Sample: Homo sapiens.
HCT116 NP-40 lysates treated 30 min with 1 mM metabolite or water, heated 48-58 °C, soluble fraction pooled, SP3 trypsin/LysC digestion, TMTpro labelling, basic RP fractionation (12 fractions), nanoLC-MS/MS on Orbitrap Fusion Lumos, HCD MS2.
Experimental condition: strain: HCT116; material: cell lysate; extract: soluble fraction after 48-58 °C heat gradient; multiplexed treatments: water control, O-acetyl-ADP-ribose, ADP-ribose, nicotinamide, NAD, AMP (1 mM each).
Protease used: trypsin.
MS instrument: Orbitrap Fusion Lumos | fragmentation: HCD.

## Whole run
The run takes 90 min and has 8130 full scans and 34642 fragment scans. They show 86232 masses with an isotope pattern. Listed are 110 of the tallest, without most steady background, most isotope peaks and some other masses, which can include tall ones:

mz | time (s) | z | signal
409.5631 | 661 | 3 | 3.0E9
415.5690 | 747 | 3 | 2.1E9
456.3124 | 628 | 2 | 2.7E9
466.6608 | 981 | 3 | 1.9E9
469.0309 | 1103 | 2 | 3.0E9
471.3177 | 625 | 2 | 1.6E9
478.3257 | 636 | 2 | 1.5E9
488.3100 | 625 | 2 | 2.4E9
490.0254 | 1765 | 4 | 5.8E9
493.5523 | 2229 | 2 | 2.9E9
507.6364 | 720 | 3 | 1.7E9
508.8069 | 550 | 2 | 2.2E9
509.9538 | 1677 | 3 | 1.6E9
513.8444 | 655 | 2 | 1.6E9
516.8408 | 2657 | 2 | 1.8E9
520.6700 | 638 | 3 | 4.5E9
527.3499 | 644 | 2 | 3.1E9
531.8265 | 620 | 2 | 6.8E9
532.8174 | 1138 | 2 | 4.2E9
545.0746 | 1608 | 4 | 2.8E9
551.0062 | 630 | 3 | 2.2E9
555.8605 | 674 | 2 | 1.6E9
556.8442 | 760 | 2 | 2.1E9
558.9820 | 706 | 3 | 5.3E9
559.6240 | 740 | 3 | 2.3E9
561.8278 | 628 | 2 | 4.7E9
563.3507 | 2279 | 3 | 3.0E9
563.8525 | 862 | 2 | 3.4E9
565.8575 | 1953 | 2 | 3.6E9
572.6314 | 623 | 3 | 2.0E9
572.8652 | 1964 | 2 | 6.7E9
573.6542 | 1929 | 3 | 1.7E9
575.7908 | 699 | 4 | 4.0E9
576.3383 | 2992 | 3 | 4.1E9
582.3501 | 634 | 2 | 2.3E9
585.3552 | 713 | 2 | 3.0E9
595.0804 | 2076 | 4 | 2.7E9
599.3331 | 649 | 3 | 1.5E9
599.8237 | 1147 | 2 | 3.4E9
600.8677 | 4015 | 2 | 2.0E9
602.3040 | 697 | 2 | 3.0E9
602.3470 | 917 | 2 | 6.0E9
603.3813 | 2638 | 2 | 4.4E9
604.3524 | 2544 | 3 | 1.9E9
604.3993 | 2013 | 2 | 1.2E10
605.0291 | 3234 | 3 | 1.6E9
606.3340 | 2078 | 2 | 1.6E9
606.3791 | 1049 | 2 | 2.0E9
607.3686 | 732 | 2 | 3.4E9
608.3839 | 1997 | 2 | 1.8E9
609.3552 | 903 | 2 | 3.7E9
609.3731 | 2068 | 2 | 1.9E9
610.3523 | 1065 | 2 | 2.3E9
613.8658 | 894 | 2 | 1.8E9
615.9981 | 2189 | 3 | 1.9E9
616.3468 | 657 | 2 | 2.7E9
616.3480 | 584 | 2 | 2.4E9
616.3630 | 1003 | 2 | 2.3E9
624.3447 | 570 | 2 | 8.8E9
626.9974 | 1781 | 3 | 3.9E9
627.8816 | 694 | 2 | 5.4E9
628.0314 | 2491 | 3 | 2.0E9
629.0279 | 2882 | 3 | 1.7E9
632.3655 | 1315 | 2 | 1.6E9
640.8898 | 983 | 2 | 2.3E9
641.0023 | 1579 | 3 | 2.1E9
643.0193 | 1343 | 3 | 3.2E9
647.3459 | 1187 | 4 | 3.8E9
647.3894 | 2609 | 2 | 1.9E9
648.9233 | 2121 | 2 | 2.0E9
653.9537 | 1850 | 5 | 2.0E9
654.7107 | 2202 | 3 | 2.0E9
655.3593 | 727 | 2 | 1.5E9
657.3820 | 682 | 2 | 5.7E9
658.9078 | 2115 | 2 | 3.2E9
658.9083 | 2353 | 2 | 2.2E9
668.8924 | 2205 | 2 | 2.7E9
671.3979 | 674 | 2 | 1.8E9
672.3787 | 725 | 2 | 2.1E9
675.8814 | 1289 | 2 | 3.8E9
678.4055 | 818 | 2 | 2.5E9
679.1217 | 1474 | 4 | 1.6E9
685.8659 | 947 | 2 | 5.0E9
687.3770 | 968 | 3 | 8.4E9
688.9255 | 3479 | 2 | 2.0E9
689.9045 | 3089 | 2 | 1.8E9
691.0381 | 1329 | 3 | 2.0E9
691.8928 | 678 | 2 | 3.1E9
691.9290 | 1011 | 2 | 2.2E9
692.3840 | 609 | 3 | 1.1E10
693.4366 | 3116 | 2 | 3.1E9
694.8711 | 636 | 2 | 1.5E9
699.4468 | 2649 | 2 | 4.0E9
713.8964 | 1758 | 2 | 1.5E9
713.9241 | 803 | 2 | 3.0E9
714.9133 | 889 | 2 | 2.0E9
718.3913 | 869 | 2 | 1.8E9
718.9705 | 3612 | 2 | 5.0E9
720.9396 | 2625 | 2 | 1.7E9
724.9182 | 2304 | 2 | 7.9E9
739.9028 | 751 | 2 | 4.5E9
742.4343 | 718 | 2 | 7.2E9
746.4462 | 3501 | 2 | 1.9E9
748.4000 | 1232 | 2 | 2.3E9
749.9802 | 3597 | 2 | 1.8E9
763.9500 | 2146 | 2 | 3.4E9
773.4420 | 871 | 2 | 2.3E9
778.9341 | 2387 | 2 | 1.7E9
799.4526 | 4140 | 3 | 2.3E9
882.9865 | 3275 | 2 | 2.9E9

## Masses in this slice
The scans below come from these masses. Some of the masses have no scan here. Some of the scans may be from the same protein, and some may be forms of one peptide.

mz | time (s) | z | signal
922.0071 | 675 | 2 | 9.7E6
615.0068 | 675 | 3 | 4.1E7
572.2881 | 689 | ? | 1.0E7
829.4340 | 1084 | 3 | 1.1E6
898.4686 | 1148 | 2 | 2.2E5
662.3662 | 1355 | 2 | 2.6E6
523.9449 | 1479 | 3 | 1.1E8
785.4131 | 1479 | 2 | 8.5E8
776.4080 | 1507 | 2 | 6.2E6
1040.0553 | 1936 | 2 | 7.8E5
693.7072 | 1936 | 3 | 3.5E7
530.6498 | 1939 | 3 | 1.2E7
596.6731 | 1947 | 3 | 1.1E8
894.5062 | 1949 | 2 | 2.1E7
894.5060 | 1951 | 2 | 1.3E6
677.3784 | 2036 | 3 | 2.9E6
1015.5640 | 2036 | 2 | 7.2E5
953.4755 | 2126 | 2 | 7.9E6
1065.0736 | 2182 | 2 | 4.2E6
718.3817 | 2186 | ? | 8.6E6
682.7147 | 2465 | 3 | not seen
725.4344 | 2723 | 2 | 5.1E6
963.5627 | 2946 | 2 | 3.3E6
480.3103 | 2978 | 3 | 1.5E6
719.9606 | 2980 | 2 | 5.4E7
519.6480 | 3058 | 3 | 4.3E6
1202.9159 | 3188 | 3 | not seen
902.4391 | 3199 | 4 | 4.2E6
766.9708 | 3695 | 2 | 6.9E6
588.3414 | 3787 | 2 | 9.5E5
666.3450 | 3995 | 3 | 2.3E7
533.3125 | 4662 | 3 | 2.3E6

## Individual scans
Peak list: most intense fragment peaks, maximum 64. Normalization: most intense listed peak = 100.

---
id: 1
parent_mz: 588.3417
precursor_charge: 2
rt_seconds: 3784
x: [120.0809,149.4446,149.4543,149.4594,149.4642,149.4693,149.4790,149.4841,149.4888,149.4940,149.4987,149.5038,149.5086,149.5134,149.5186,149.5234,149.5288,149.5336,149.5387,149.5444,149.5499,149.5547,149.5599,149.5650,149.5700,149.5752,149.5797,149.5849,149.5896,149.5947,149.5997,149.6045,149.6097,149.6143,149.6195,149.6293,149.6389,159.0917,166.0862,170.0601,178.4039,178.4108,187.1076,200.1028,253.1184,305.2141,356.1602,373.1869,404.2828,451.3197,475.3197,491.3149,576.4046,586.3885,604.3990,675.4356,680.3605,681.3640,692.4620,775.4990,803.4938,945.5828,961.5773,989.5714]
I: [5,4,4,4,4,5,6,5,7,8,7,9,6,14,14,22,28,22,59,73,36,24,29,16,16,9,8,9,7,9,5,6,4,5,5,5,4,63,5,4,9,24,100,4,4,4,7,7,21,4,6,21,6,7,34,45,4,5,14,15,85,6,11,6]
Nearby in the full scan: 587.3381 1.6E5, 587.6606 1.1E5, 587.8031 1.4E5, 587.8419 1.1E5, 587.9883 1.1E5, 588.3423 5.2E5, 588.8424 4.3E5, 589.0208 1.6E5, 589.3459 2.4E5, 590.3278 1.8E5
Likeliest peptide: (tmtpro)-VSIAQWPA
Reliability: 99%
From: Lysine-specific demethylase 3B (KDM3B, Q7LBC6)
Annotated peaks: imm. W = 159.0917, y2+ = 187.1076, cleaved tag = 305.2141, y3+ = 373.1869, b1+ = 404.2828, b2+ = 491.3149, a3+ = 576.4046, b3-H2O+ = 586.3885, b3+ = 604.3990, b4+ = 675.4356, a5+ = 775.4990, b5+ = 803.4938, a6+ = 961.5773, b6+ = 989.5714

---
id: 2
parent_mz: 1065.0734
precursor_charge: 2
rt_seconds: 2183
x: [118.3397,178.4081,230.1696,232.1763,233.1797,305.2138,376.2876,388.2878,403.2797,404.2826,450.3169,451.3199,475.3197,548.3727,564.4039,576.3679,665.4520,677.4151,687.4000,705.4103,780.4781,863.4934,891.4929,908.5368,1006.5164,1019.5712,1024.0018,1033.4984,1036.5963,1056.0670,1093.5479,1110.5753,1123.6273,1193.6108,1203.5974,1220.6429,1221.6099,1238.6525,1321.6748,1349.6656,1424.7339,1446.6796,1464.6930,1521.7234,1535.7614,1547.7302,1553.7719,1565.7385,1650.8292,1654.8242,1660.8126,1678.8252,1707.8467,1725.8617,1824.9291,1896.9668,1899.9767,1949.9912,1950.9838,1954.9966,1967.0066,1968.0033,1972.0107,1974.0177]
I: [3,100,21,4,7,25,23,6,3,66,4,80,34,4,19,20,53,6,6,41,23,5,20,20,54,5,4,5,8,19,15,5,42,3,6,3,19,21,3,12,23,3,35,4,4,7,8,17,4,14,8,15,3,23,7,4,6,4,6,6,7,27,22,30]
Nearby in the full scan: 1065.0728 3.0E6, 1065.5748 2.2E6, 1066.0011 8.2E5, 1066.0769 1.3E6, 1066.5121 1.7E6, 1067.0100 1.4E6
Likeliest peptide: (tmtpro)-VATEWDSQQDTIK(tmtpro)
Reliability: 99%
From: ATP synthase mitochondrial F1 complex assembly factor 2 (ATPAF2, Q8N5M1)
Annotated peaks: cleaved tag = 305.2138, a1+ = 376.2876, b1+ = 404.2826, y1+ = 451.3199, b2+ = 475.3197, a3+ = 548.3727, y2+ = 564.4039, b3+ = 576.3679, y3+ = 665.4520, a4+ = 677.4151, b4-H2O+ = 687.4000, b4+ = 705.4103, y4+ = 780.4781, a5+ = 863.4934, b5+ = 891.4929, y5+ = 908.5368, b6+ = 1006.5164, y6-NH3+ = 1019.5712, y6+ = 1036.5963, p-H2O++ = 1056.0670, b7+ = 1093.5479, y7+ = 1123.6273, a8+ = 1193.6108, b8-H2O+ = 1203.5974, y8-H2O+ = 1220.6429, b8+ = 1221.6099, y8+ = 1238.6525, a9+ = 1321.6748, b9+ = 1349.6656, y9+ = 1424.7339, b10-H2O+ = 1446.6796, b10+ = 1464.6930, y10-H2O+ = 1535.7614, b11-H2O+ = 1547.7302, y10+ = 1553.7719, b11+ = 1565.7385, a12+ = 1650.8292, y11+ = 1654.8242, b12-H2O+ = 1660.8126, b12+ = 1678.8252, y12-H2O+ = 1707.8467, y12+ = 1725.8617

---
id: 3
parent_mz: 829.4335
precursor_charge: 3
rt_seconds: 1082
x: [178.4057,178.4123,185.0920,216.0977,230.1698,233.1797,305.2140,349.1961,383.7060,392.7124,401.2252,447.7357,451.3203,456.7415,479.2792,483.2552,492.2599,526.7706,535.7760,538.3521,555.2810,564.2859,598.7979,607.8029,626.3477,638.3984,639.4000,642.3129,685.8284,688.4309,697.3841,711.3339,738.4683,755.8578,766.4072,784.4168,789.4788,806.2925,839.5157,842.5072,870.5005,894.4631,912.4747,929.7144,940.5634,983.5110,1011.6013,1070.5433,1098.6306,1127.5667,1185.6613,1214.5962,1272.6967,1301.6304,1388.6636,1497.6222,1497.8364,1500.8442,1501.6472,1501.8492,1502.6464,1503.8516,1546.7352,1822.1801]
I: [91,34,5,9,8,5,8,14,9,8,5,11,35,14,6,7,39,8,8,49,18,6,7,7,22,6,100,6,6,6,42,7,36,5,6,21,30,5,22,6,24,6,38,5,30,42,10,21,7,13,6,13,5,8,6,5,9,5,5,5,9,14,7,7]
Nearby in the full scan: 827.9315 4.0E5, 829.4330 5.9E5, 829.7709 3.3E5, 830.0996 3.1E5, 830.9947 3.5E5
Likeliest peptide: (tmtpro)-SSFASQASGSSSSATTVTSK(tmtpro)
Reliability: 99%
From: Lysine-specific demethylase 3B (KDM3B, Q7LBC6)
Annotated peaks: internal SQ = 216.0977, cleaved tag = 305.2140, y1+ = 451.3203, b2+ = 479.2792, y2+ = 538.3521, b3+ = 626.3477, y3+ = 639.4000, b4+ = 697.3841, y4+ = 738.4683, b5-H2O+ = 766.4072, b5+ = 784.4168, y5+ = 839.5157, b6-H2O+ = 894.4631, b6+ = 912.4747, y6+ = 940.5634, b7+ = 983.5110, y7+ = 1011.6013, b8+ = 1070.5433, y8+ = 1098.6306, b9+ = 1127.5667, y9+ = 1185.6613, b10+ = 1214.5962, y10+ = 1272.6967, b11+ = 1301.6304, b12+ = 1388.6636, b14+ = 1546.7352

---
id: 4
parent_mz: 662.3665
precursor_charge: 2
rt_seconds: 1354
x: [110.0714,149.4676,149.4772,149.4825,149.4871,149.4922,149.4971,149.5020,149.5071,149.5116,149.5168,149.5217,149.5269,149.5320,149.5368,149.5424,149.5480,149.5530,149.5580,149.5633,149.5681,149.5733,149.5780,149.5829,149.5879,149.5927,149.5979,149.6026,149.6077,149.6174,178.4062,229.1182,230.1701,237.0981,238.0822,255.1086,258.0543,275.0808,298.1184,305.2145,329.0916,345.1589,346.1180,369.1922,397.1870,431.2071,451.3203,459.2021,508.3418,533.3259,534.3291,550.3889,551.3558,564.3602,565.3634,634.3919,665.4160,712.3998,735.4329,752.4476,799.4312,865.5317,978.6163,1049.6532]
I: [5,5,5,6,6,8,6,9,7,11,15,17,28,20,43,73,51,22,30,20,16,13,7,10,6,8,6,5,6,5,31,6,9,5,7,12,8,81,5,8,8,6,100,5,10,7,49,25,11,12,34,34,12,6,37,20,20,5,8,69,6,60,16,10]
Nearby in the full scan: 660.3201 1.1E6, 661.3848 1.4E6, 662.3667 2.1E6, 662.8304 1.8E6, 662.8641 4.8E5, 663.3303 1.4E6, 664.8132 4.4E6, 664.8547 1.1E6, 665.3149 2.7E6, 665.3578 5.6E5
Likeliest peptide: NC(cam)AIISDVK(tmtpro)
Reliability: 99%
From: Lysine-specific demethylase 3B (KDM3B, Q7LBC6)
Annotated peaks: b2-NH3+ = 258.0543, b2+ = 275.0808, cleaved tag = 305.2145, b3-NH3+ = 329.0916, internal C(cam)AI = 345.1589, b3+ = 346.1180, a4+ = 431.2071, y1+ = 451.3203, b4+ = 459.2021, y2+ = 550.3889, y3+ = 665.4160, y4+ = 752.4476, y5+ = 865.5317, y6+ = 978.6163, y7+ = 1049.6532

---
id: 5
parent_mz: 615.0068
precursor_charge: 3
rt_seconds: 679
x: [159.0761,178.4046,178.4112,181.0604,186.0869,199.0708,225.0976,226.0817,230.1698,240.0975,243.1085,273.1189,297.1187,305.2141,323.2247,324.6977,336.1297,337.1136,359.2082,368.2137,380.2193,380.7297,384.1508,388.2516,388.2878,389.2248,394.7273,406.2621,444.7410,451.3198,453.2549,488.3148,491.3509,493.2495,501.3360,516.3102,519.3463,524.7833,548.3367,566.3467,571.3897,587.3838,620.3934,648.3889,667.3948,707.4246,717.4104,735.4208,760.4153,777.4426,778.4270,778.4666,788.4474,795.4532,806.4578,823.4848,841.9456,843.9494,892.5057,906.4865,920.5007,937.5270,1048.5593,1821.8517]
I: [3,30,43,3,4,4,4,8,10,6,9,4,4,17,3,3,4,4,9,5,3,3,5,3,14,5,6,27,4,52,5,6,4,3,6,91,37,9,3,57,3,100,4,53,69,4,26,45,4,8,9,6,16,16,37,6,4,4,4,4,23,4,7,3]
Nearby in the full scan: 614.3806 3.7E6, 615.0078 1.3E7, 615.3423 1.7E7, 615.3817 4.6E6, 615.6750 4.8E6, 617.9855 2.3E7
Likeliest peptide: (tmtpro)-TIESANQQTDK(tmtpro)
Reliability: 99%
From: Signal recognition particle subunit SRP72 (SRP72, O76094)
Annotated peaks: internal SA = 159.0761, internal AN = 186.0869, internal NQ = 243.1085, internal SAN = 273.1189, cleaved tag = 305.2141, y4-H2O++ = 389.2248, b1+ = 406.2621, y1+ = 451.3198, y5-H2O++ = 453.2549, a2+ = 491.3509, b2-H2O+ = 501.3360, b2+ = 519.3463, y2-H2O+ = 548.3367, y2+ = 566.3467, a3+ = 620.3934, b3+ = 648.3889, y3+ = 667.3948, a4+ = 707.4246, b4-H2O+ = 717.4104, b4+ = 735.4208, y4-H2O+ = 777.4426, y4-NH3+ = 778.4270, a5+ = 778.4666, b5-H2O+ = 788.4474, y4+ = 795.4532, b5+ = 806.4578, a6+ = 892.5057, y5-NH3+ = 906.4865, b6+ = 920.5007, b7+ = 1048.5593

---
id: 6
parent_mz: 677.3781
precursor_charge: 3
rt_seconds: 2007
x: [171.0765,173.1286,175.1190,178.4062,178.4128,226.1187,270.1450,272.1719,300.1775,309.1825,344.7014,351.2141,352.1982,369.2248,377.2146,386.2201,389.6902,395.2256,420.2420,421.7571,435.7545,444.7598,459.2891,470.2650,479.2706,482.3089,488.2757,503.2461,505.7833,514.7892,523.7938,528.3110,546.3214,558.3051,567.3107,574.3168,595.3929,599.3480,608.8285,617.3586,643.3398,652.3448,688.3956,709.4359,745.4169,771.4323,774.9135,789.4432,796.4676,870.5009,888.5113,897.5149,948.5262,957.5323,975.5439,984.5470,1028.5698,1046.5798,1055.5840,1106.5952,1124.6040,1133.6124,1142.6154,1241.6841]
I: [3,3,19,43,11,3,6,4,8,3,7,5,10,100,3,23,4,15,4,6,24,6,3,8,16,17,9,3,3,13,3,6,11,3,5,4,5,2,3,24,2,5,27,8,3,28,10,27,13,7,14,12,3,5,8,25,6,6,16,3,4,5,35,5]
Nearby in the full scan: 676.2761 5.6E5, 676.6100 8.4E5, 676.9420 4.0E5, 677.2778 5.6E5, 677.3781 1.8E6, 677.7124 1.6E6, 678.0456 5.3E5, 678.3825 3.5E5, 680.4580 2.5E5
Likeliest peptide: (tmtpro)-PGSAATVSASTSNIIPPR
Reliability: 99%
From: Signal recognition particle subunit SRP72 (SRP72, O76094)
Annotated peaks: y1+ = 175.1190, y2+ = 272.1719, y3-H2O+ = 351.2141, y3-NH3+ = 352.1982, y3+ = 369.2248, b2+ = 459.2891, y4+ = 482.3089, b3-H2O+ = 528.3110, b3+ = 546.3214, y5+ = 595.3929, b4-H2O+ = 599.3480, b4+ = 617.3586, b5+ = 688.3956, y6+ = 709.4359, b6-H2O+ = 771.4323, b6+ = 789.4432, y7+ = 796.4676, b7-H2O+ = 870.5009, b7+ = 888.5113, y8+ = 897.5149, b8-H2O+ = 957.5323, b8+ = 975.5439, y9+ = 984.5470, b9-H2O+ = 1028.5698, b9+ = 1046.5798, y10+ = 1055.5840, y11-H2O+ = 1124.6040, b10+ = 1133.6124, y11+ = 1142.6154, y12+ = 1241.6841

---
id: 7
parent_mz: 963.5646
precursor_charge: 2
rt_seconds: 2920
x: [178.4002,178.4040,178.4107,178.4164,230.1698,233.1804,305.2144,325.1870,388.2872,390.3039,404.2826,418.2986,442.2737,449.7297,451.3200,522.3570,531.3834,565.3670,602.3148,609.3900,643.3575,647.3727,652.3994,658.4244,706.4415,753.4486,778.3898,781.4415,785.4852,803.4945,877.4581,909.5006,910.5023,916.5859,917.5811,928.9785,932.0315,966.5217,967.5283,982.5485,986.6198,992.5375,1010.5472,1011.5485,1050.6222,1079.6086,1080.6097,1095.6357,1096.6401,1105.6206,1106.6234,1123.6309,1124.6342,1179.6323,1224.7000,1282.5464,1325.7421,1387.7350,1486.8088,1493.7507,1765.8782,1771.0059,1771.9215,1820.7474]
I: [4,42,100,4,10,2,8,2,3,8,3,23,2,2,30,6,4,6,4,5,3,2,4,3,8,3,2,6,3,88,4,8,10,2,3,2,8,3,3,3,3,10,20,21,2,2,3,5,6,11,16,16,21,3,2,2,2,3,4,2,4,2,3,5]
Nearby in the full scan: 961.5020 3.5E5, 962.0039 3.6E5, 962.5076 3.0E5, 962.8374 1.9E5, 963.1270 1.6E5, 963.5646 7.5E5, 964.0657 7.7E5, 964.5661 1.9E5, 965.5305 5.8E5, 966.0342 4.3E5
Likeliest peptide: (tmtpro)-IFSEQTIPPSAK(tmtpro)
Reliability: 99%
From: Isocitrate dehydrogenase [NAD] subunit gamma, mitochondrial (IDH3G, P51553)
Annotated peaks: cleaved tag = 305.2144, a1+ = 390.3039, b1+ = 418.2986, y1+ = 451.3200, y2+ = 522.3570, b2+ = 565.3670, y3+ = 609.3900, b3+ = 652.3994, y4+ = 706.4415, a4+ = 753.4486, b4+ = 781.4415, y5-H2O+ = 785.4852, y5+ = 803.4945, b5+ = 909.5006, y6+ = 916.5859, a6+ = 982.5485, b6-H2O+ = 992.5375, b6+ = 1010.5472, b6+ 13C = 1011.5485, a7+ = 1095.6357, a7+ 13C = 1096.6401, b7-H2O+ = 1105.6206, b7+ = 1123.6309, b7+ 13C = 1124.6342, b10-NH3+ = 1387.7350

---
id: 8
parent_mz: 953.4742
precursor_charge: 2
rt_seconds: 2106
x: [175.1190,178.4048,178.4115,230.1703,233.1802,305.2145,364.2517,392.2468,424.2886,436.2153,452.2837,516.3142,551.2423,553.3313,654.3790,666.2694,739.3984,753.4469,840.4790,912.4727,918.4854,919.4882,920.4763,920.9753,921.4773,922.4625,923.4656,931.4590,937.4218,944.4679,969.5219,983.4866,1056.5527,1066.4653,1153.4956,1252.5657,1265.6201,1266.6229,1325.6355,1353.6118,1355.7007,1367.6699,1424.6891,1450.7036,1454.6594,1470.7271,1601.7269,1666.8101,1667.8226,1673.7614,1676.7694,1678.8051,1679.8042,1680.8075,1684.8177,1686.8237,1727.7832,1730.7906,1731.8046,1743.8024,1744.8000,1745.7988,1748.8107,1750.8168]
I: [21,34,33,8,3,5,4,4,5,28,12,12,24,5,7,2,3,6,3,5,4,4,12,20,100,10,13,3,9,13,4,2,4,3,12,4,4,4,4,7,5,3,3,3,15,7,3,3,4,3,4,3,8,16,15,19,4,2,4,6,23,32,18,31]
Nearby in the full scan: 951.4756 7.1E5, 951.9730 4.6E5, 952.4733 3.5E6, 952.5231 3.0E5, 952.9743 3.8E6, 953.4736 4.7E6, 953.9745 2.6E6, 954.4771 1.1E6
Likeliest peptide: (tmtpro)-FTTVSESLADDSSSR
Reliability: 99%
From: Lysine-specific demethylase 3B (KDM3B, Q7LBC6)
Annotated peaks: y1+ = 175.1190, cleaved tag = 305.2145, a1+ = 424.2886, y4+ = 436.2153, b1+ = 452.2837, y5+ = 551.2423, b2+ = 553.3313, b3+ = 654.3790, y6+ = 666.2694, b4+ = 753.4469, b5+ = 840.4790, y9+ = 937.4218, p-H2O++ = 944.4679, b6+ = 969.5219, b7+ = 1056.5527, y10+ = 1066.4653, y11+ = 1153.4956, y12+ = 1252.5657, y13+ = 1353.6118, b10+ = 1355.7007, y14+ = 1454.6594, b11+ = 1470.7271

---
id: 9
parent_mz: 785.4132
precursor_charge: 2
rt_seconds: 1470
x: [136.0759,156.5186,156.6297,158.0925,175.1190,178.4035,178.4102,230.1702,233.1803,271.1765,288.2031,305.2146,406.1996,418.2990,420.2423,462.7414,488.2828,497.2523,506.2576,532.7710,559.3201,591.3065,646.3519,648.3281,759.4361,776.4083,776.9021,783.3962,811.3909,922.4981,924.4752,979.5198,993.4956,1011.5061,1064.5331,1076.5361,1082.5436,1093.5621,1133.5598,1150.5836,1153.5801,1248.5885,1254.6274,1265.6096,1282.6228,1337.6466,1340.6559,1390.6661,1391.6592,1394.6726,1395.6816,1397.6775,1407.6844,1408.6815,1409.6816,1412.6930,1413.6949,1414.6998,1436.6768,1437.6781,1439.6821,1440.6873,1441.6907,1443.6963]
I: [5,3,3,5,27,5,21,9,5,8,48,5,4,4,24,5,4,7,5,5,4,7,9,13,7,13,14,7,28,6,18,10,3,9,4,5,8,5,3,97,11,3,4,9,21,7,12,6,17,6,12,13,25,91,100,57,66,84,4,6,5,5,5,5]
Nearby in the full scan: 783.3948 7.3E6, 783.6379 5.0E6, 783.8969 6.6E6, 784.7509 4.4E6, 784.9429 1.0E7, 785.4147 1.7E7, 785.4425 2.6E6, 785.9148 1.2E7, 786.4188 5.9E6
Likeliest peptide: (tmtpro)-DGNGYISAAELR
Reliability: 99%
From: Calmodulin-1 (CALM1, P0DP23)
Annotated peaks: imm. Y = 136.0759, y1-NH3+ = 158.0925, y1+ = 175.1190, y2-NH3+ = 271.1765, y2+ = 288.2031, cleaved tag = 305.2146, b1+ = 420.2423, y4+ = 488.2828, y5+ = 559.3201, b3+ = 591.3065, y6+ = 646.3519, b4+ = 648.3281, y7+ = 759.4361, p-H2O++ = 776.4083, p-NH3++ = 776.9021, a5+ = 783.3962, b5+ = 811.3909, y8+ = 922.4981, b6+ = 924.4752, y9+ = 979.5198, b7-H2O+ = 993.4956, b7+ = 1011.5061, b8-H2O+ = 1064.5331, y10-NH3+ = 1076.5361, b8+ = 1082.5436, y10+ = 1093.5621, y11-NH3+ = 1133.5598, y11+ = 1150.5836, b9+ = 1153.5801, a10+ = 1254.6274, b10+ = 1282.6228

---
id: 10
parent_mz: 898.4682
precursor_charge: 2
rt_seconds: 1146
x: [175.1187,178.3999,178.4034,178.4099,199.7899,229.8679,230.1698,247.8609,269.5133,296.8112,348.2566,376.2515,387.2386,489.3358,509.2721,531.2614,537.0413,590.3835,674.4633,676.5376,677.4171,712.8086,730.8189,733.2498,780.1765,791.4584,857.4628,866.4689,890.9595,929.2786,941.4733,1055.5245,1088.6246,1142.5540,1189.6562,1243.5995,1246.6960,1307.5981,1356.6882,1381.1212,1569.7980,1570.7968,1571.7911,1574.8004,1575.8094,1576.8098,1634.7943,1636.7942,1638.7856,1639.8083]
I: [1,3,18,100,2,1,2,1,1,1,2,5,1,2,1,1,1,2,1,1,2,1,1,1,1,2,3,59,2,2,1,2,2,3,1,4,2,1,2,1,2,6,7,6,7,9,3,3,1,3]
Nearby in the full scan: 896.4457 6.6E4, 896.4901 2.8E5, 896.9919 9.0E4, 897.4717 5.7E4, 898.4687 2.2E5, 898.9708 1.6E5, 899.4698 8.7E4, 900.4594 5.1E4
Likeliest peptide: (tmtpro)-ALTSGGPSLSAM(ox)GNGR
Reliability: 90%
From: Lysine-specific demethylase 3B (KDM3B, Q7LBC6)
Annotated peaks: y1+ = 175.1187, a1+ = 348.2566, b1+ = 376.2515, b2+ = 489.3358, b3+ = 590.3835, b4+ = 677.4171, b6+ = 791.4584, p-CH4SO++ = 866.4689, y10-CH4SO+ = 941.4733, y12-CH4SO+ = 1055.5245, b9+ = 1088.6246, y13-CH4SO+ = 1142.5540, y14-CH4SO+ = 1243.5995, b11+ = 1246.6960, y14+ = 1307.5981, y15-CH4SO+ = 1356.6882

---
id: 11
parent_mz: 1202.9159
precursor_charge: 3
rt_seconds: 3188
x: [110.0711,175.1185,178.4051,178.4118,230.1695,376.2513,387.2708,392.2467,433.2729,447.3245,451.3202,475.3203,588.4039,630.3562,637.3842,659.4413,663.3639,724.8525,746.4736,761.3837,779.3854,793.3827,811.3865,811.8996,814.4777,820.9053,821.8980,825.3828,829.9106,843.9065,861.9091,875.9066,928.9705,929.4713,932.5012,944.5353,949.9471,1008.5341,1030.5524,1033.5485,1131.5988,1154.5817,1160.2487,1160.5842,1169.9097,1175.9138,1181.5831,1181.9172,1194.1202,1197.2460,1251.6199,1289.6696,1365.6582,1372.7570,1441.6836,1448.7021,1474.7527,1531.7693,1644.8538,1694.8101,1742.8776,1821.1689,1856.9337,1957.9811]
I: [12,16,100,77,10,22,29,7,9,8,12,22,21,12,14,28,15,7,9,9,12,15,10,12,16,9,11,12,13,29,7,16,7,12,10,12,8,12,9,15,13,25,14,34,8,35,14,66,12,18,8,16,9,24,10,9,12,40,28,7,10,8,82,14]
Likeliest peptide: (tmtpro)-AVLASM(ox)DNENM(ox)HTPDIGGQGTTSEAIQDVIR
Reliability: 99%
From: Isocitrate dehydrogenase [NAD] subunit gamma, mitochondrial (IDH3G, P51553)
Annotated peaks: imm. H = 110.0711, y1+ = 175.1185, b1+ = 376.2513, y3+ = 387.2708, a2+ = 447.3245, b2+ = 475.3203, b3+ = 588.4039, y5+ = 630.3562, b4+ = 659.4413, b5+ = 746.4736, y7+ = 814.4777, b12++ = 825.3828, b13++ = 875.9066, y18++ = 928.9705, y18++ 13C = 929.4713, b7-CH4SO+ = 944.5353, b7+ = 1008.5341, y9+ = 1030.5524, y10+ = 1131.5988, p-CH4SO+++ = 1181.5831, p-NH3+++ = 1197.2460, b9+ = 1251.6199, y12+ = 1289.6696, b10+ = 1365.6582, b11-CH4SO+ = 1448.7021, y14+ = 1474.7527, y15+ = 1531.7693, y16+ = 1644.8538, y18+ = 1856.9337, y19+ = 1957.9811

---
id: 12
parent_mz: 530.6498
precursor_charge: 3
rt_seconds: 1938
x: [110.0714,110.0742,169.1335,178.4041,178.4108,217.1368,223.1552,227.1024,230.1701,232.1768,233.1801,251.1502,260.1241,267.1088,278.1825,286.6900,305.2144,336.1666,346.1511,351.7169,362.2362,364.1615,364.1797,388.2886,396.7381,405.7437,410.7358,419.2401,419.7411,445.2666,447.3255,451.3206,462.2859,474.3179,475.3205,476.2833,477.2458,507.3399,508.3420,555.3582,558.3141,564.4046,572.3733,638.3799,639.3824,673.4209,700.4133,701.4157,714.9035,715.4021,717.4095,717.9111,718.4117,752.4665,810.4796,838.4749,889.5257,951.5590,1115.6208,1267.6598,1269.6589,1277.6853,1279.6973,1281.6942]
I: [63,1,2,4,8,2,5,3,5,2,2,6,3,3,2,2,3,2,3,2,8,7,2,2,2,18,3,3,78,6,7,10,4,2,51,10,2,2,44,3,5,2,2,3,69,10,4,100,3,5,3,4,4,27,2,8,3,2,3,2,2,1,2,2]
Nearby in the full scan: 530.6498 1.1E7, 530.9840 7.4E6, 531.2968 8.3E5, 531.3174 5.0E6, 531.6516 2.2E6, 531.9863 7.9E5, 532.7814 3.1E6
Likeliest peptide: (tmtpro)-GIPEHLMGK(tmtpro)
Reliability: 99%
From: Lysine-specific demethylase 3B (KDM3B, Q7LBC6)
Annotated peaks: imm. H = 110.0714, internal HL-CO = 223.1552, internal PE = 227.1024, internal HL = 251.1502, internal EH = 267.1088, cleaved tag = 305.2144, internal PEH-H2O = 346.1511, b1+ = 362.2362, internal PEH = 364.1615, b5-H2O++ = 410.7358, b5++ = 419.7411, y5++ = 445.2666, a2+ = 447.3255, y1+ = 451.3206, b2+ = 475.3205, b6++ = 476.2833, internal IPEH = 477.2458, y2+ = 508.3420, y7++ = 558.3141, b3+ = 572.3733, y3+ = 639.3824, a4+ = 673.4209, b4+ = 701.4157, y4+ = 752.4665, a5+ = 810.4796, b5+ = 838.4749, y5+ = 889.5257, b6+ = 951.5590, y7+ = 1115.6208

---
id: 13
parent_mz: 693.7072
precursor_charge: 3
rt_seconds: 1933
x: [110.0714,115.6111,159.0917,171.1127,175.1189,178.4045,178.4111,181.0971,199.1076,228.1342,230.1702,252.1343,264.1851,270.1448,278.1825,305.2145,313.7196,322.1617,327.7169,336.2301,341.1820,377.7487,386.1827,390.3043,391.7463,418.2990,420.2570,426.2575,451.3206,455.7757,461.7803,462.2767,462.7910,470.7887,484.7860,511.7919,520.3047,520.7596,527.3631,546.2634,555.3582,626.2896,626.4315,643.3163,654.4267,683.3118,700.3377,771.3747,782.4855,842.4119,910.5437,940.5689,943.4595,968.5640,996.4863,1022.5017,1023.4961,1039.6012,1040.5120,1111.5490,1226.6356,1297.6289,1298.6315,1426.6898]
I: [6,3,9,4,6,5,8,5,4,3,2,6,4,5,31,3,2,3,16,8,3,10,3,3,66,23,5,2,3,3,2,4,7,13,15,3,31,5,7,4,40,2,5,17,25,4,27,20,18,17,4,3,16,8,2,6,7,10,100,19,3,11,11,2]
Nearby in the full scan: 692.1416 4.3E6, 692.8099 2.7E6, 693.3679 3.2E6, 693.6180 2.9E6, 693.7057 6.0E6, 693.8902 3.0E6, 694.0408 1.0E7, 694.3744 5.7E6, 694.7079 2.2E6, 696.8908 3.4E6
Likeliest peptide: (tmtpro)-LHVQWAPTAAGPGGGAER
Reliability: 99%
From: Peroxisomal leader peptide-processing protease (TYSND1, Q2T9J0)
Annotated peaks: imm. H = 110.0714, imm. W = 159.0917, internal PT-CO = 171.1127, y1+ = 175.1189, internal PT-H2O = 181.0971, internal PT = 199.1076, internal VQ = 228.1342, internal APT-H2O = 252.1343, internal APT = 270.1448, b2++ = 278.1825, cleaved tag = 305.2145, y7++ = 322.1617, b3++ = 327.7169, internal APTA = 341.1820, internal QWA = 386.1827, a1+ = 390.3043, b4++ = 391.7463, b1+ = 418.2990, b5++ = 484.7860, b6-NH3++ = 511.7919, b6++ = 520.3047, y12++ = 520.7596, a2+ = 527.3631, y6+ = 546.2634, b2+ = 555.3582, y7-NH3+ = 626.2896, a3+ = 626.4315, y7+ = 643.3163, b3+ = 654.4267, y8-NH3+ = 683.3118, y8+ = 700.3377, y9+ = 771.3747, b4+ = 782.4855, y10+ = 842.4119, a5+ = 940.5689, y11+ = 943.4595, b5+ = 968.5640, y12-H2O+ = 1022.5017, y12-H2O+ 13C = 1023.4961, b6+ = 1039.6012, y12+ = 1040.5120, y13+ = 1111.5490, y14+ = 1297.6289, y14+ 13C = 1298.6315

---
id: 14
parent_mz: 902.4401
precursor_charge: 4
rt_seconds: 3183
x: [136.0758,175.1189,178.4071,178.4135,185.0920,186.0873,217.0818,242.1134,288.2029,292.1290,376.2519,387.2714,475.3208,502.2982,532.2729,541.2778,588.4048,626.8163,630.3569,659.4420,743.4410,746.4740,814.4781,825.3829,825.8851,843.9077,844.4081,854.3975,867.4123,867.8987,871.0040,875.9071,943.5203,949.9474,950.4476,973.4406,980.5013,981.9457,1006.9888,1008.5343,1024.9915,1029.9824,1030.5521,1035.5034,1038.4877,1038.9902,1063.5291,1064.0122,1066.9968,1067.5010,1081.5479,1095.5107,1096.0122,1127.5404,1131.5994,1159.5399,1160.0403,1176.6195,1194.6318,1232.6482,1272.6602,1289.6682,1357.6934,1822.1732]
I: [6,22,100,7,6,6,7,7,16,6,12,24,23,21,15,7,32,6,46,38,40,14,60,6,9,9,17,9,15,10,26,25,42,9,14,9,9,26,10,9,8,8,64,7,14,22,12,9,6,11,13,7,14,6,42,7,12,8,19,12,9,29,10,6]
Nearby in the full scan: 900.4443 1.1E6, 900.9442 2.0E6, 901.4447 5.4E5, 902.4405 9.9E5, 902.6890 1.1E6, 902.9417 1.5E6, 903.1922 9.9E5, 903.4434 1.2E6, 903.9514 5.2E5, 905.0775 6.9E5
Same neutral mass as scan 11, in a different charge state and at about the same time. The peaks in common include scan 11's b13++, y1+, y3+, y5+, y7+, y9+, y10+ and y12+.
Likeliest peptide: (tmtpro)-AVLASM(ox)DNENM(ox)HTPDIGGQGTTSEAIQDVIR
Reliability: 99%
From: Isocitrate dehydrogenase [NAD] subunit gamma, mitochondrial (IDH3G, P51553)
Annotated peaks: y1+ = 175.1189, internal GQ = 186.0873, internal SE = 217.0818, y2+ = 288.2029, b1+ = 376.2519, y3+ = 387.2714, b2+ = 475.3208, y4+ = 502.2982, b3+ = 588.4048, y5+ = 630.3569, b4+ = 659.4420, y6+ = 743.4410, b5+ = 746.4740, y7+ = 814.4781, b12++ = 825.3829, b12++ 13C = 825.8851, b13++ = 875.9071, y8+ = 943.5203, b15-NH3++ = 973.4406, b15++ = 981.9457, b7+ = 1008.5343, b16-NH3++ = 1029.9824, y9+ = 1030.5521, b16++ = 1038.4877, b16++ 13C = 1038.9902, b17++ = 1066.9968, b17++ 13C = 1067.5010, b18++ = 1095.5107, b18++ 13C = 1096.0122, y10+ = 1131.5994, b19++ = 1159.5399, b19++ 13C = 1160.0403, y11+ = 1232.6482, y12+ = 1289.6682

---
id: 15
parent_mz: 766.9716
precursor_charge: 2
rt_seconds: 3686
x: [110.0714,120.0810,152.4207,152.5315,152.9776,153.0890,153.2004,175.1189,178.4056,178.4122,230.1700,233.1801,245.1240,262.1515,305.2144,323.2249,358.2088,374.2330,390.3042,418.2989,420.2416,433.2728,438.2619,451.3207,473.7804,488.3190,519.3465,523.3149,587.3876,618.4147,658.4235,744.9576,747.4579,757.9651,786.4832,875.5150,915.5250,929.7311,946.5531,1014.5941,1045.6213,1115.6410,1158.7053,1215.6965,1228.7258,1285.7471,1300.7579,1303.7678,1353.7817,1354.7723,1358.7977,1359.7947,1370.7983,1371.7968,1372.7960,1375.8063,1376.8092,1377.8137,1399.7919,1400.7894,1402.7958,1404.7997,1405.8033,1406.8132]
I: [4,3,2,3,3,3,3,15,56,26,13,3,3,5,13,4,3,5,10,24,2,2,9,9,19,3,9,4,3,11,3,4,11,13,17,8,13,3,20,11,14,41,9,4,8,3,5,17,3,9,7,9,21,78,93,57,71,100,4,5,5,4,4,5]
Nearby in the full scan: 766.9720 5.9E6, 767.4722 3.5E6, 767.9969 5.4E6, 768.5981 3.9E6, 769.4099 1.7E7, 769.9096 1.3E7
Likeliest peptide: (tmtpro)-LTVEQAVLLSR
Reliability: 99%
From: ATP synthase mitochondrial F1 complex assembly factor 2 (ATPAF2, Q8N5M1)
Annotated peaks: y1+ = 175.1189, y2-NH3+ = 245.1240, y2+ = 262.1515, cleaved tag = 305.2144, y3-NH3+ = 358.2088, a1+ = 390.3042, b1+ = 418.2989, y4+ = 488.3190, b2+ = 519.3465, y5+ = 587.3876, b3+ = 618.4147, y6+ = 658.4235, b4+ = 747.4579, p-H2O++ = 757.9651, y7+ = 786.4832, b5+ = 875.5150, y8+ = 915.5250, b6+ = 946.5531, y9+ = 1014.5941, b7+ = 1045.6213, y10+ = 1115.6410, b8+ = 1158.7053

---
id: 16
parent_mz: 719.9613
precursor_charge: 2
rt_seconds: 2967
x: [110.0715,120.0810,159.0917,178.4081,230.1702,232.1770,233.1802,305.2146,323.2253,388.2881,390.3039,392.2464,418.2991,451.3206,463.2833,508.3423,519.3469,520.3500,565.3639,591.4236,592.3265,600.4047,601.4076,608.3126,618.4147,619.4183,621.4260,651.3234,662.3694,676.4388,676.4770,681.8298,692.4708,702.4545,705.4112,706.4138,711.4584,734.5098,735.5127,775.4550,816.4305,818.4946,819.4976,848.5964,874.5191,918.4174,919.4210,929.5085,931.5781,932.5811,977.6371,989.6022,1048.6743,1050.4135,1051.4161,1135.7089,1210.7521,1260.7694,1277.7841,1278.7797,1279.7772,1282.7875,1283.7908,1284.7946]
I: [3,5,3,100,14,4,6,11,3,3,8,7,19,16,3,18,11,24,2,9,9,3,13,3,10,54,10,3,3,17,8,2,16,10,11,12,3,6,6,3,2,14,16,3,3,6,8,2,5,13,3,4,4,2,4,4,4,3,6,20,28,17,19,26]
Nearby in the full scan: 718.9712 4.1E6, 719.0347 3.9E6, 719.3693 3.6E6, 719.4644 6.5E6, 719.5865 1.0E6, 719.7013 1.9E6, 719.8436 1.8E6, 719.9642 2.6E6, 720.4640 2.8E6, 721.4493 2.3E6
Likeliest peptide: (tmtpro)-SAELLLGK(tmtpro)
Reliability: 90%
From: Lysine-specific demethylase 3B (KDM3B, Q7LBC6)
Annotated peaks: cleaved tag = 305.2146, b1+ = 392.2464, y1+ = 451.3206, b2+ = 463.2833, y2+ = 508.3423, b3+ = 592.3265, y3+ = 621.4260, b4+ = 705.4112, y4+ = 734.5098, b5+ = 818.4946, b6+ = 931.5781

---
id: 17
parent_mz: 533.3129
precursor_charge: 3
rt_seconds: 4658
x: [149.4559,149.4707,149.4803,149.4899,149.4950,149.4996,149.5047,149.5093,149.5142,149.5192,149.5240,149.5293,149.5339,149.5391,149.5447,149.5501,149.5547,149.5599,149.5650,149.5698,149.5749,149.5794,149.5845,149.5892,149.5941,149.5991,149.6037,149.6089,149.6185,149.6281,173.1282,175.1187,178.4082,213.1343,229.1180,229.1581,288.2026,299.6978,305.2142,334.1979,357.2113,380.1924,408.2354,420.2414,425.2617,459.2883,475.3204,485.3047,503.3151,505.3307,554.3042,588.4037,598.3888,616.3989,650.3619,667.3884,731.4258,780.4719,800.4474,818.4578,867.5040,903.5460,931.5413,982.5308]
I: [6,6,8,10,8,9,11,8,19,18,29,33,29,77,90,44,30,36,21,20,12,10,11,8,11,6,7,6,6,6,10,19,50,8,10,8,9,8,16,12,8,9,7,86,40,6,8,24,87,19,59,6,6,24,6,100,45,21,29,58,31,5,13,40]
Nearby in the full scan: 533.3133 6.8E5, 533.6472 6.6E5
Likeliest peptide: (tmtpro)-PTIDSIIEHLR
Reliability: 99%
From: Heat shock 70 kDa protein 12A (HSPA12A, O43301)
Annotated peaks: y1+ = 175.1187, y3++ = 213.1343, internal ID = 229.1180, y2+ = 288.2026, cleaved tag = 305.2142, y5++ = 334.1979, internal IEH = 380.1924, y3-NH3+ = 408.2354, y3+ = 425.2617, a2+ = 475.3204, b2-H2O+ = 485.3047, b2+ = 503.3151, y4+ = 554.3042, a3+ = 588.4037, b3-H2O+ = 598.3888, b3+ = 616.3989, y5-NH3+ = 650.3619, y5+ = 667.3884, b4+ = 731.4258, y6+ = 780.4719, b5-H2O+ = 800.4474, b5+ = 818.4578, y7+ = 867.5040, a6+ = 903.5460, b6+ = 931.5413, y8+ = 982.5308

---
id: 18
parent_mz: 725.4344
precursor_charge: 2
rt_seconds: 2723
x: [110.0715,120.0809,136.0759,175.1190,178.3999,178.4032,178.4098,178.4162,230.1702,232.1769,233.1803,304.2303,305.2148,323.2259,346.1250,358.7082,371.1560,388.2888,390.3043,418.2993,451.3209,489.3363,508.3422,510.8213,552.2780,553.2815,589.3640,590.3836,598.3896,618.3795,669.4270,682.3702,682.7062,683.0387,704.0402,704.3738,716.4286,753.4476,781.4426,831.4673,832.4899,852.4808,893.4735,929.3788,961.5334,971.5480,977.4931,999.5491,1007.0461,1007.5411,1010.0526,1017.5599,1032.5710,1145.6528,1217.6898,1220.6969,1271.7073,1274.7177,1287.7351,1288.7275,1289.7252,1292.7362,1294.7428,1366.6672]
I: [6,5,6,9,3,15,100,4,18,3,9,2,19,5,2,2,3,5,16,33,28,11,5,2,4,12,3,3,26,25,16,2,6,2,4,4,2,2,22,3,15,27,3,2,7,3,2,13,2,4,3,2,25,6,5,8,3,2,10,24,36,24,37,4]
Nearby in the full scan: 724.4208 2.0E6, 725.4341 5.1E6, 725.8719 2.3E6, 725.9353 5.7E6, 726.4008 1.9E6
Likeliest peptide: (tmtpro)-IAEYAFK(tmtpro)
Reliability: 99%
From: Isocitrate dehydrogenase [NAD] subunit gamma, mitochondrial (IDH3G, P51553)
Annotated peaks: imm. F = 120.0809, imm. Y = 136.0759, cleaved tag = 305.2148, a1+ = 390.3043, b1+ = 418.2993, y1+ = 451.3209, b2+ = 489.3363, a3+ = 590.3836, y2+ = 598.3896, b3+ = 618.3795, y3+ = 669.4270, p-H2O++ = 716.4286, a4+ = 753.4476, b4+ = 781.4426, y4+ = 832.4899, b5+ = 852.4808, y5+ = 961.5334, a6+ = 971.5480, b6+ = 999.5491, y6+ = 1032.5710

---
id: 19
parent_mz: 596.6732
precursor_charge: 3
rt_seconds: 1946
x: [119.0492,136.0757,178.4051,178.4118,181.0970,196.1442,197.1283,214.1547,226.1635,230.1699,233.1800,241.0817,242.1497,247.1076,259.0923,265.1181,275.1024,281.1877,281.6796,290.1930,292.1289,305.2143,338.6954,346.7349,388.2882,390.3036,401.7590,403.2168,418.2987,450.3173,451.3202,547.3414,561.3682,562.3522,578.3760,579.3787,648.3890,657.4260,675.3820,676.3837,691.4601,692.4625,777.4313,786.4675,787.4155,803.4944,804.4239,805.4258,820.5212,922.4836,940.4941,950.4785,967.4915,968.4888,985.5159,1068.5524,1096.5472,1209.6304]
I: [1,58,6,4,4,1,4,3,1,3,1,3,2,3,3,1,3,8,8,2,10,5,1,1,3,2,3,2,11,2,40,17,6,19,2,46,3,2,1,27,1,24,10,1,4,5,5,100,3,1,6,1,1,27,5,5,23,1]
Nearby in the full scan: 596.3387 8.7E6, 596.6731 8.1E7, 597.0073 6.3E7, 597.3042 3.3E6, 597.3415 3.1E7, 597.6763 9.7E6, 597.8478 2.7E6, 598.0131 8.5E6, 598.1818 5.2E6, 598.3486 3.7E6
Likeliest peptide: (tmtpro)-LEEEYQIQK(tmtpro)
Reliability: 99%
From: ATP synthase mitochondrial F1 complex assembly factor 2 (ATPAF2, Q8N5M1)
Annotated peaks: imm. Y = 136.0757, internal QI-CO = 214.1547, y1++ = 226.1635, internal EE-H2O = 241.0817, internal QI = 242.1497, internal EE = 259.0923, y2-NH3++ = 281.6796, y2++ = 290.1930, internal YQ = 292.1289, cleaved tag = 305.2143, y3++ = 346.7349, a1+ = 390.3036, b1+ = 418.2987, y1+ = 451.3202, b2+ = 547.3414, y2-H2O+ = 561.3682, y2-NH3+ = 562.3522, y2+ = 579.3787, a3+ = 648.3890, b3+ = 676.3837, y3+ = 692.4625, a4+ = 777.4313, b4-H2O+ = 787.4155, y4-NH3+ = 803.4944, b4+ = 805.4258, y4+ = 820.5212, a5+ = 940.4941, b5-H2O+ = 950.4785, b5+ = 968.4888, a6+ = 1068.5524, b6+ = 1096.5472, b7+ = 1209.6304

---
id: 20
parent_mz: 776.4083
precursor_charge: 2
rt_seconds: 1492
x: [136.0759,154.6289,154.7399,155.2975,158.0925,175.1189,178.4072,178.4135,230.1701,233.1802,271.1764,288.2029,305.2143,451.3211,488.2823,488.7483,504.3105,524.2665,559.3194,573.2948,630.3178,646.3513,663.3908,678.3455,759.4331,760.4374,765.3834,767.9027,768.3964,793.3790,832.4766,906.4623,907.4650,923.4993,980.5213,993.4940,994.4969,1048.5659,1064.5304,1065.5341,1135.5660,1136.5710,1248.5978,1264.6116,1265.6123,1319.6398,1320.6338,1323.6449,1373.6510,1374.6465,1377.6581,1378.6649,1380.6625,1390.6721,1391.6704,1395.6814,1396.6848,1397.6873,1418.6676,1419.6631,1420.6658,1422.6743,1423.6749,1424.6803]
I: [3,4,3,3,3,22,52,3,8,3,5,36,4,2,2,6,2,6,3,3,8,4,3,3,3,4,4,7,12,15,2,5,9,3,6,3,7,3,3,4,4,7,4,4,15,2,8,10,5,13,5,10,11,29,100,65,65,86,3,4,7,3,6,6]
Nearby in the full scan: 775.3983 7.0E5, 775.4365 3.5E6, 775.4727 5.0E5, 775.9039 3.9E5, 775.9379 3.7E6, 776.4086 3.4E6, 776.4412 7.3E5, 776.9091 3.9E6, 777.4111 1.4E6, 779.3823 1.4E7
Against scan 9, the neutral mass is about 18.01 Da lighter. Shared peaks include that scan's y1+, y2+, y4+, y5+, y6+ and y7+. Moved by the same mass: scan 9's b3+ to 573.2948, b4+ to 630.3178, b5+ to 793.3790, b6+ to 906.4623, b7+ to 993.4940.
Likeliest peptide: (tmtpro)-D(-h2o)GNGYISAAELR
Reliability: 85%
From: Calmodulin-1 (CALM1, P0DP23)
Annotated peaks: imm. Y = 136.0759, y1-NH3+ = 158.0925, y1+ = 175.1189, y2-NH3+ = 271.1764, y2+ = 288.2029, cleaved tag = 305.2143, y4+ = 488.2823, y5+ = 559.3194, b3+ = 573.2948, b4+ = 630.3178, y6+ = 646.3513, y7+ = 759.4331, a5+ = 765.3834, b5+ = 793.3790, b6+ = 906.4623, b7+ = 993.4940, b8+ = 1064.5304, b9+ = 1135.5660, b10+ = 1264.6116

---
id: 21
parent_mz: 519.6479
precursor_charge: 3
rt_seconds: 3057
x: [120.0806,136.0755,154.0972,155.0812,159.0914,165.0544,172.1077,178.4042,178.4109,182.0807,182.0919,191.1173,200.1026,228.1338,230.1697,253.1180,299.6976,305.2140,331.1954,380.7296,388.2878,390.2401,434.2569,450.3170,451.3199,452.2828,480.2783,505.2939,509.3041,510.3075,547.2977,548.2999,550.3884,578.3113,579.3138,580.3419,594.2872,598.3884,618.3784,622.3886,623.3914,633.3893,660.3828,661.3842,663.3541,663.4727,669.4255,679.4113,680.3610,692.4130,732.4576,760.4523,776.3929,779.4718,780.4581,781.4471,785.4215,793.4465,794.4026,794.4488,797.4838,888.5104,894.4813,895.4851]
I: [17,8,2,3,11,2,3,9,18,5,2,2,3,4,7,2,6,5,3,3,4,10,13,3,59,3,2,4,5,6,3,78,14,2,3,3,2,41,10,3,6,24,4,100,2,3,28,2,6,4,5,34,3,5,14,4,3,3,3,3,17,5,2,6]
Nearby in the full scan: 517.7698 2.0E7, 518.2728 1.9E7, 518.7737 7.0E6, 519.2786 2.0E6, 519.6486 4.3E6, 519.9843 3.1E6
Likeliest peptide: (tmtpro)-ENLVQAFK(tmtpro)
Reliability: 99%
From: ATP synthase subunit s, mitochondrial (DMAC2L, Q99766)
Annotated peaks: imm. F = 120.0806, internal QA-CO = 172.1077, internal QA = 200.1026, internal NL = 228.1338, y2++ = 299.6976, cleaved tag = 305.2140, b1+ = 434.2569, y1+ = 451.3199, b2+ = 548.2999, y2+ = 598.3884, a3+ = 633.3893, b3+ = 661.3842, y3+ = 669.4255, a4+ = 732.4576, b4+ = 760.4523, y4-H2O+ = 779.4718, y4-NH3+ = 780.4581, y4+ = 797.4838, b5+ = 888.5104

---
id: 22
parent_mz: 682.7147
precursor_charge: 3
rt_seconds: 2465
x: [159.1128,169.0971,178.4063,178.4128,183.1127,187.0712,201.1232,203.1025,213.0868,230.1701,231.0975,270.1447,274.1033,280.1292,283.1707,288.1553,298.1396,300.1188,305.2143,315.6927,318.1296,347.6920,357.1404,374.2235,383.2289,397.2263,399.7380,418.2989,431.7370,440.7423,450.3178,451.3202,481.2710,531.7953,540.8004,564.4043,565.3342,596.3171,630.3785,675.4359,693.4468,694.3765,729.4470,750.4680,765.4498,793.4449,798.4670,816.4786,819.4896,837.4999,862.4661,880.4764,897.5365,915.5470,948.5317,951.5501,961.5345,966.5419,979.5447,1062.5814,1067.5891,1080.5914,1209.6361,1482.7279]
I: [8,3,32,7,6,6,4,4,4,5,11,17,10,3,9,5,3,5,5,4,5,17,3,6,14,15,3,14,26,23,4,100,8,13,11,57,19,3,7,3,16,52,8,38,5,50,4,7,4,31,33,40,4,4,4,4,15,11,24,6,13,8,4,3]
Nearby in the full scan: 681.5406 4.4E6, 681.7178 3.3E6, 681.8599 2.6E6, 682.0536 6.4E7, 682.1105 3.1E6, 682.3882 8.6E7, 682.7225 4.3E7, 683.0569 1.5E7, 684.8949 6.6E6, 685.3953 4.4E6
Likeliest peptide: (tmtpro)-LM(ox)EVSVTESGEIK(tmtpro)
Reliability: 99%
From: Lysine-specific demethylase 3B (KDM3B, Q7LBC6)
Annotated peaks: internal VT-H2O = 183.1127, internal GE = 187.0712, internal VT = 201.1232, internal TE-CO = 203.1025, internal TE-H2O = 213.0868, internal TE = 231.0975, internal SVT-H2O = 270.1447, internal ESG = 274.1033, internal SVT = 288.1553, internal TES-H2O = 300.1188, cleaved tag = 305.2143, internal TES = 318.1296, b1+ = 418.2989, y1+ = 451.3202, y2+ = 564.4043, b2+ = 565.3342, b3-CH4SO+ = 630.3785, y3-H2O+ = 675.4359, y3+ = 693.4468, b3+ = 694.3765, b4-CH4SO+ = 729.4470, y4+ = 750.4680, a4+ = 765.4498, b4+ = 793.4449, b5-CH4SO+ = 816.4786, y5-H2O+ = 819.4896, y5+ = 837.4999, b5-H2O+ = 862.4661, b5+ = 880.4764, b6-CH4SO+ = 915.5470, y6-H2O+ = 948.5317, a6+ = 951.5501, b6-H2O+ = 961.5345, y6+ = 966.5419, b6+ = 979.5447, b7-H2O+ = 1062.5814, y7+ = 1067.5891, b7+ = 1080.5914, b8+ = 1209.6361, b11+ = 1482.7279

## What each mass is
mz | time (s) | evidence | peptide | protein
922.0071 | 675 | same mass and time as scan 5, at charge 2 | (tmtpro)-TIESANQQTDK(tmtpro) | SRP72
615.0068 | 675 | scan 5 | (tmtpro)-TIESANQQTDK(tmtpro) | SRP72
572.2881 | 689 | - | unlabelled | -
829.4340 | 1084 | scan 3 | (tmtpro)-SSFASQASGSSSSATTVTSK(tmtpro) | KDM3B
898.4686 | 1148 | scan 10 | (tmtpro)-ALTSGGPSLSAM(ox)GNGR | KDM3B
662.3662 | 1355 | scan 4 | NC(cam)AIISDVK(tmtpro) | KDM3B
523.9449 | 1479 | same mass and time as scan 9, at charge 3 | (tmtpro)-DGNGYISAAELR | CALM1
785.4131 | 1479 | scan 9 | (tmtpro)-DGNGYISAAELR | CALM1
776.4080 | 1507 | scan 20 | (tmtpro)-D(-h2o)GNGYISAAELR | CALM1
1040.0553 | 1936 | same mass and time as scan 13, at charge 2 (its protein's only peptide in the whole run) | (tmtpro)-LHVQWAPTAAGPGGGAER | TYSND1 (rests on one peptide)
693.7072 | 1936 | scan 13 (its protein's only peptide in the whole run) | (tmtpro)-LHVQWAPTAAGPGGGAER | TYSND1 (rests on one peptide)
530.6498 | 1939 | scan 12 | (tmtpro)-GIPEHLMGK(tmtpro) | KDM3B
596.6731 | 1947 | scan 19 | (tmtpro)-LEEEYQIQK(tmtpro) | ATPAF2
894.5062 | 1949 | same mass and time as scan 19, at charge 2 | (tmtpro)-LEEEYQIQK(tmtpro) | ATPAF2
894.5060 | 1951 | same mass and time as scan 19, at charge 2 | (tmtpro)-LEEEYQIQK(tmtpro) | ATPAF2
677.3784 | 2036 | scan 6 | (tmtpro)-PGSAATVSASTSNIIPPR | SRP72
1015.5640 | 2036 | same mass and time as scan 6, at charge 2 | (tmtpro)-PGSAATVSASTSNIIPPR | SRP72
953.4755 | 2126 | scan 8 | (tmtpro)-FTTVSESLADDSSSR | KDM3B
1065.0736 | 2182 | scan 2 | (tmtpro)-VATEWDSQQDTIK(tmtpro) | ATPAF2
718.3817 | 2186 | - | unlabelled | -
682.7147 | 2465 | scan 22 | (tmtpro)-LM(ox)EVSVTESGEIK(tmtpro) | KDM3B
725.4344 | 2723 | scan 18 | (tmtpro)-IAEYAFK(tmtpro) | IDH3G
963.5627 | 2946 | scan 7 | (tmtpro)-IFSEQTIPPSAK(tmtpro) | IDH3G
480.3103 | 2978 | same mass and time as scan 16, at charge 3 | (tmtpro)-SAELLLGK(tmtpro) | KDM3B
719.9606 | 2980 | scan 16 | (tmtpro)-SAELLLGK(tmtpro) | KDM3B
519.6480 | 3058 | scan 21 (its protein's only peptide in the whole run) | (tmtpro)-ENLVQAFK(tmtpro) | DMAC2L (rests on one peptide)
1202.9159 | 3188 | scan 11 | (tmtpro)-AVLASM(ox)DNENM(ox)HTPDIGGQGTTSEAIQDVIR | IDH3G
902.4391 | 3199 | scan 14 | (tmtpro)-AVLASM(ox)DNENM(ox)HTPDIGGQGTTSEAIQDVIR | IDH3G
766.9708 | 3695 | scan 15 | (tmtpro)-LTVEQAVLLSR | ATPAF2
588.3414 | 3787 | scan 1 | (tmtpro)-VSIAQWPA | KDM3B
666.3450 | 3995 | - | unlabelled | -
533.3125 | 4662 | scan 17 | (tmtpro)-PTIDSIIEHLR | HSPA12A

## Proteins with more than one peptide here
- Scans 1, 3, 4, 8, 10, 12, 16 and 22: 8 peptides of Lysine-specific demethylase 3B (KDM3B, Q7LBC6). These scans cover residues 112-119, 228-240, 540-554, 650-669, 709-724, 836-844, 852-859 and 1450-1458 of its 1761 residues.
- Scans 2, 15 and 19: 3 peptides of ATP synthase mitochondrial F1 complex assembly factor 2 (ATPAF2, Q8N5M1). These scans cover residues 90-102 and 228-247 of its 289 residues.
- Scans 5 and 6: 2 peptides of Signal recognition particle subunit SRP72 (SRP72, O76094). These scans cover residues 100-110 and 628-645 of its 671 residues.
- Scans 7, 11, 14 and 18: 3 peptides of Isocitrate dehydrogenase [NAD] subunit gamma, mitochondrial (IDH3G, P51553). These scans cover residues 39-50, 200-206 and 351-381 of its 393 residues.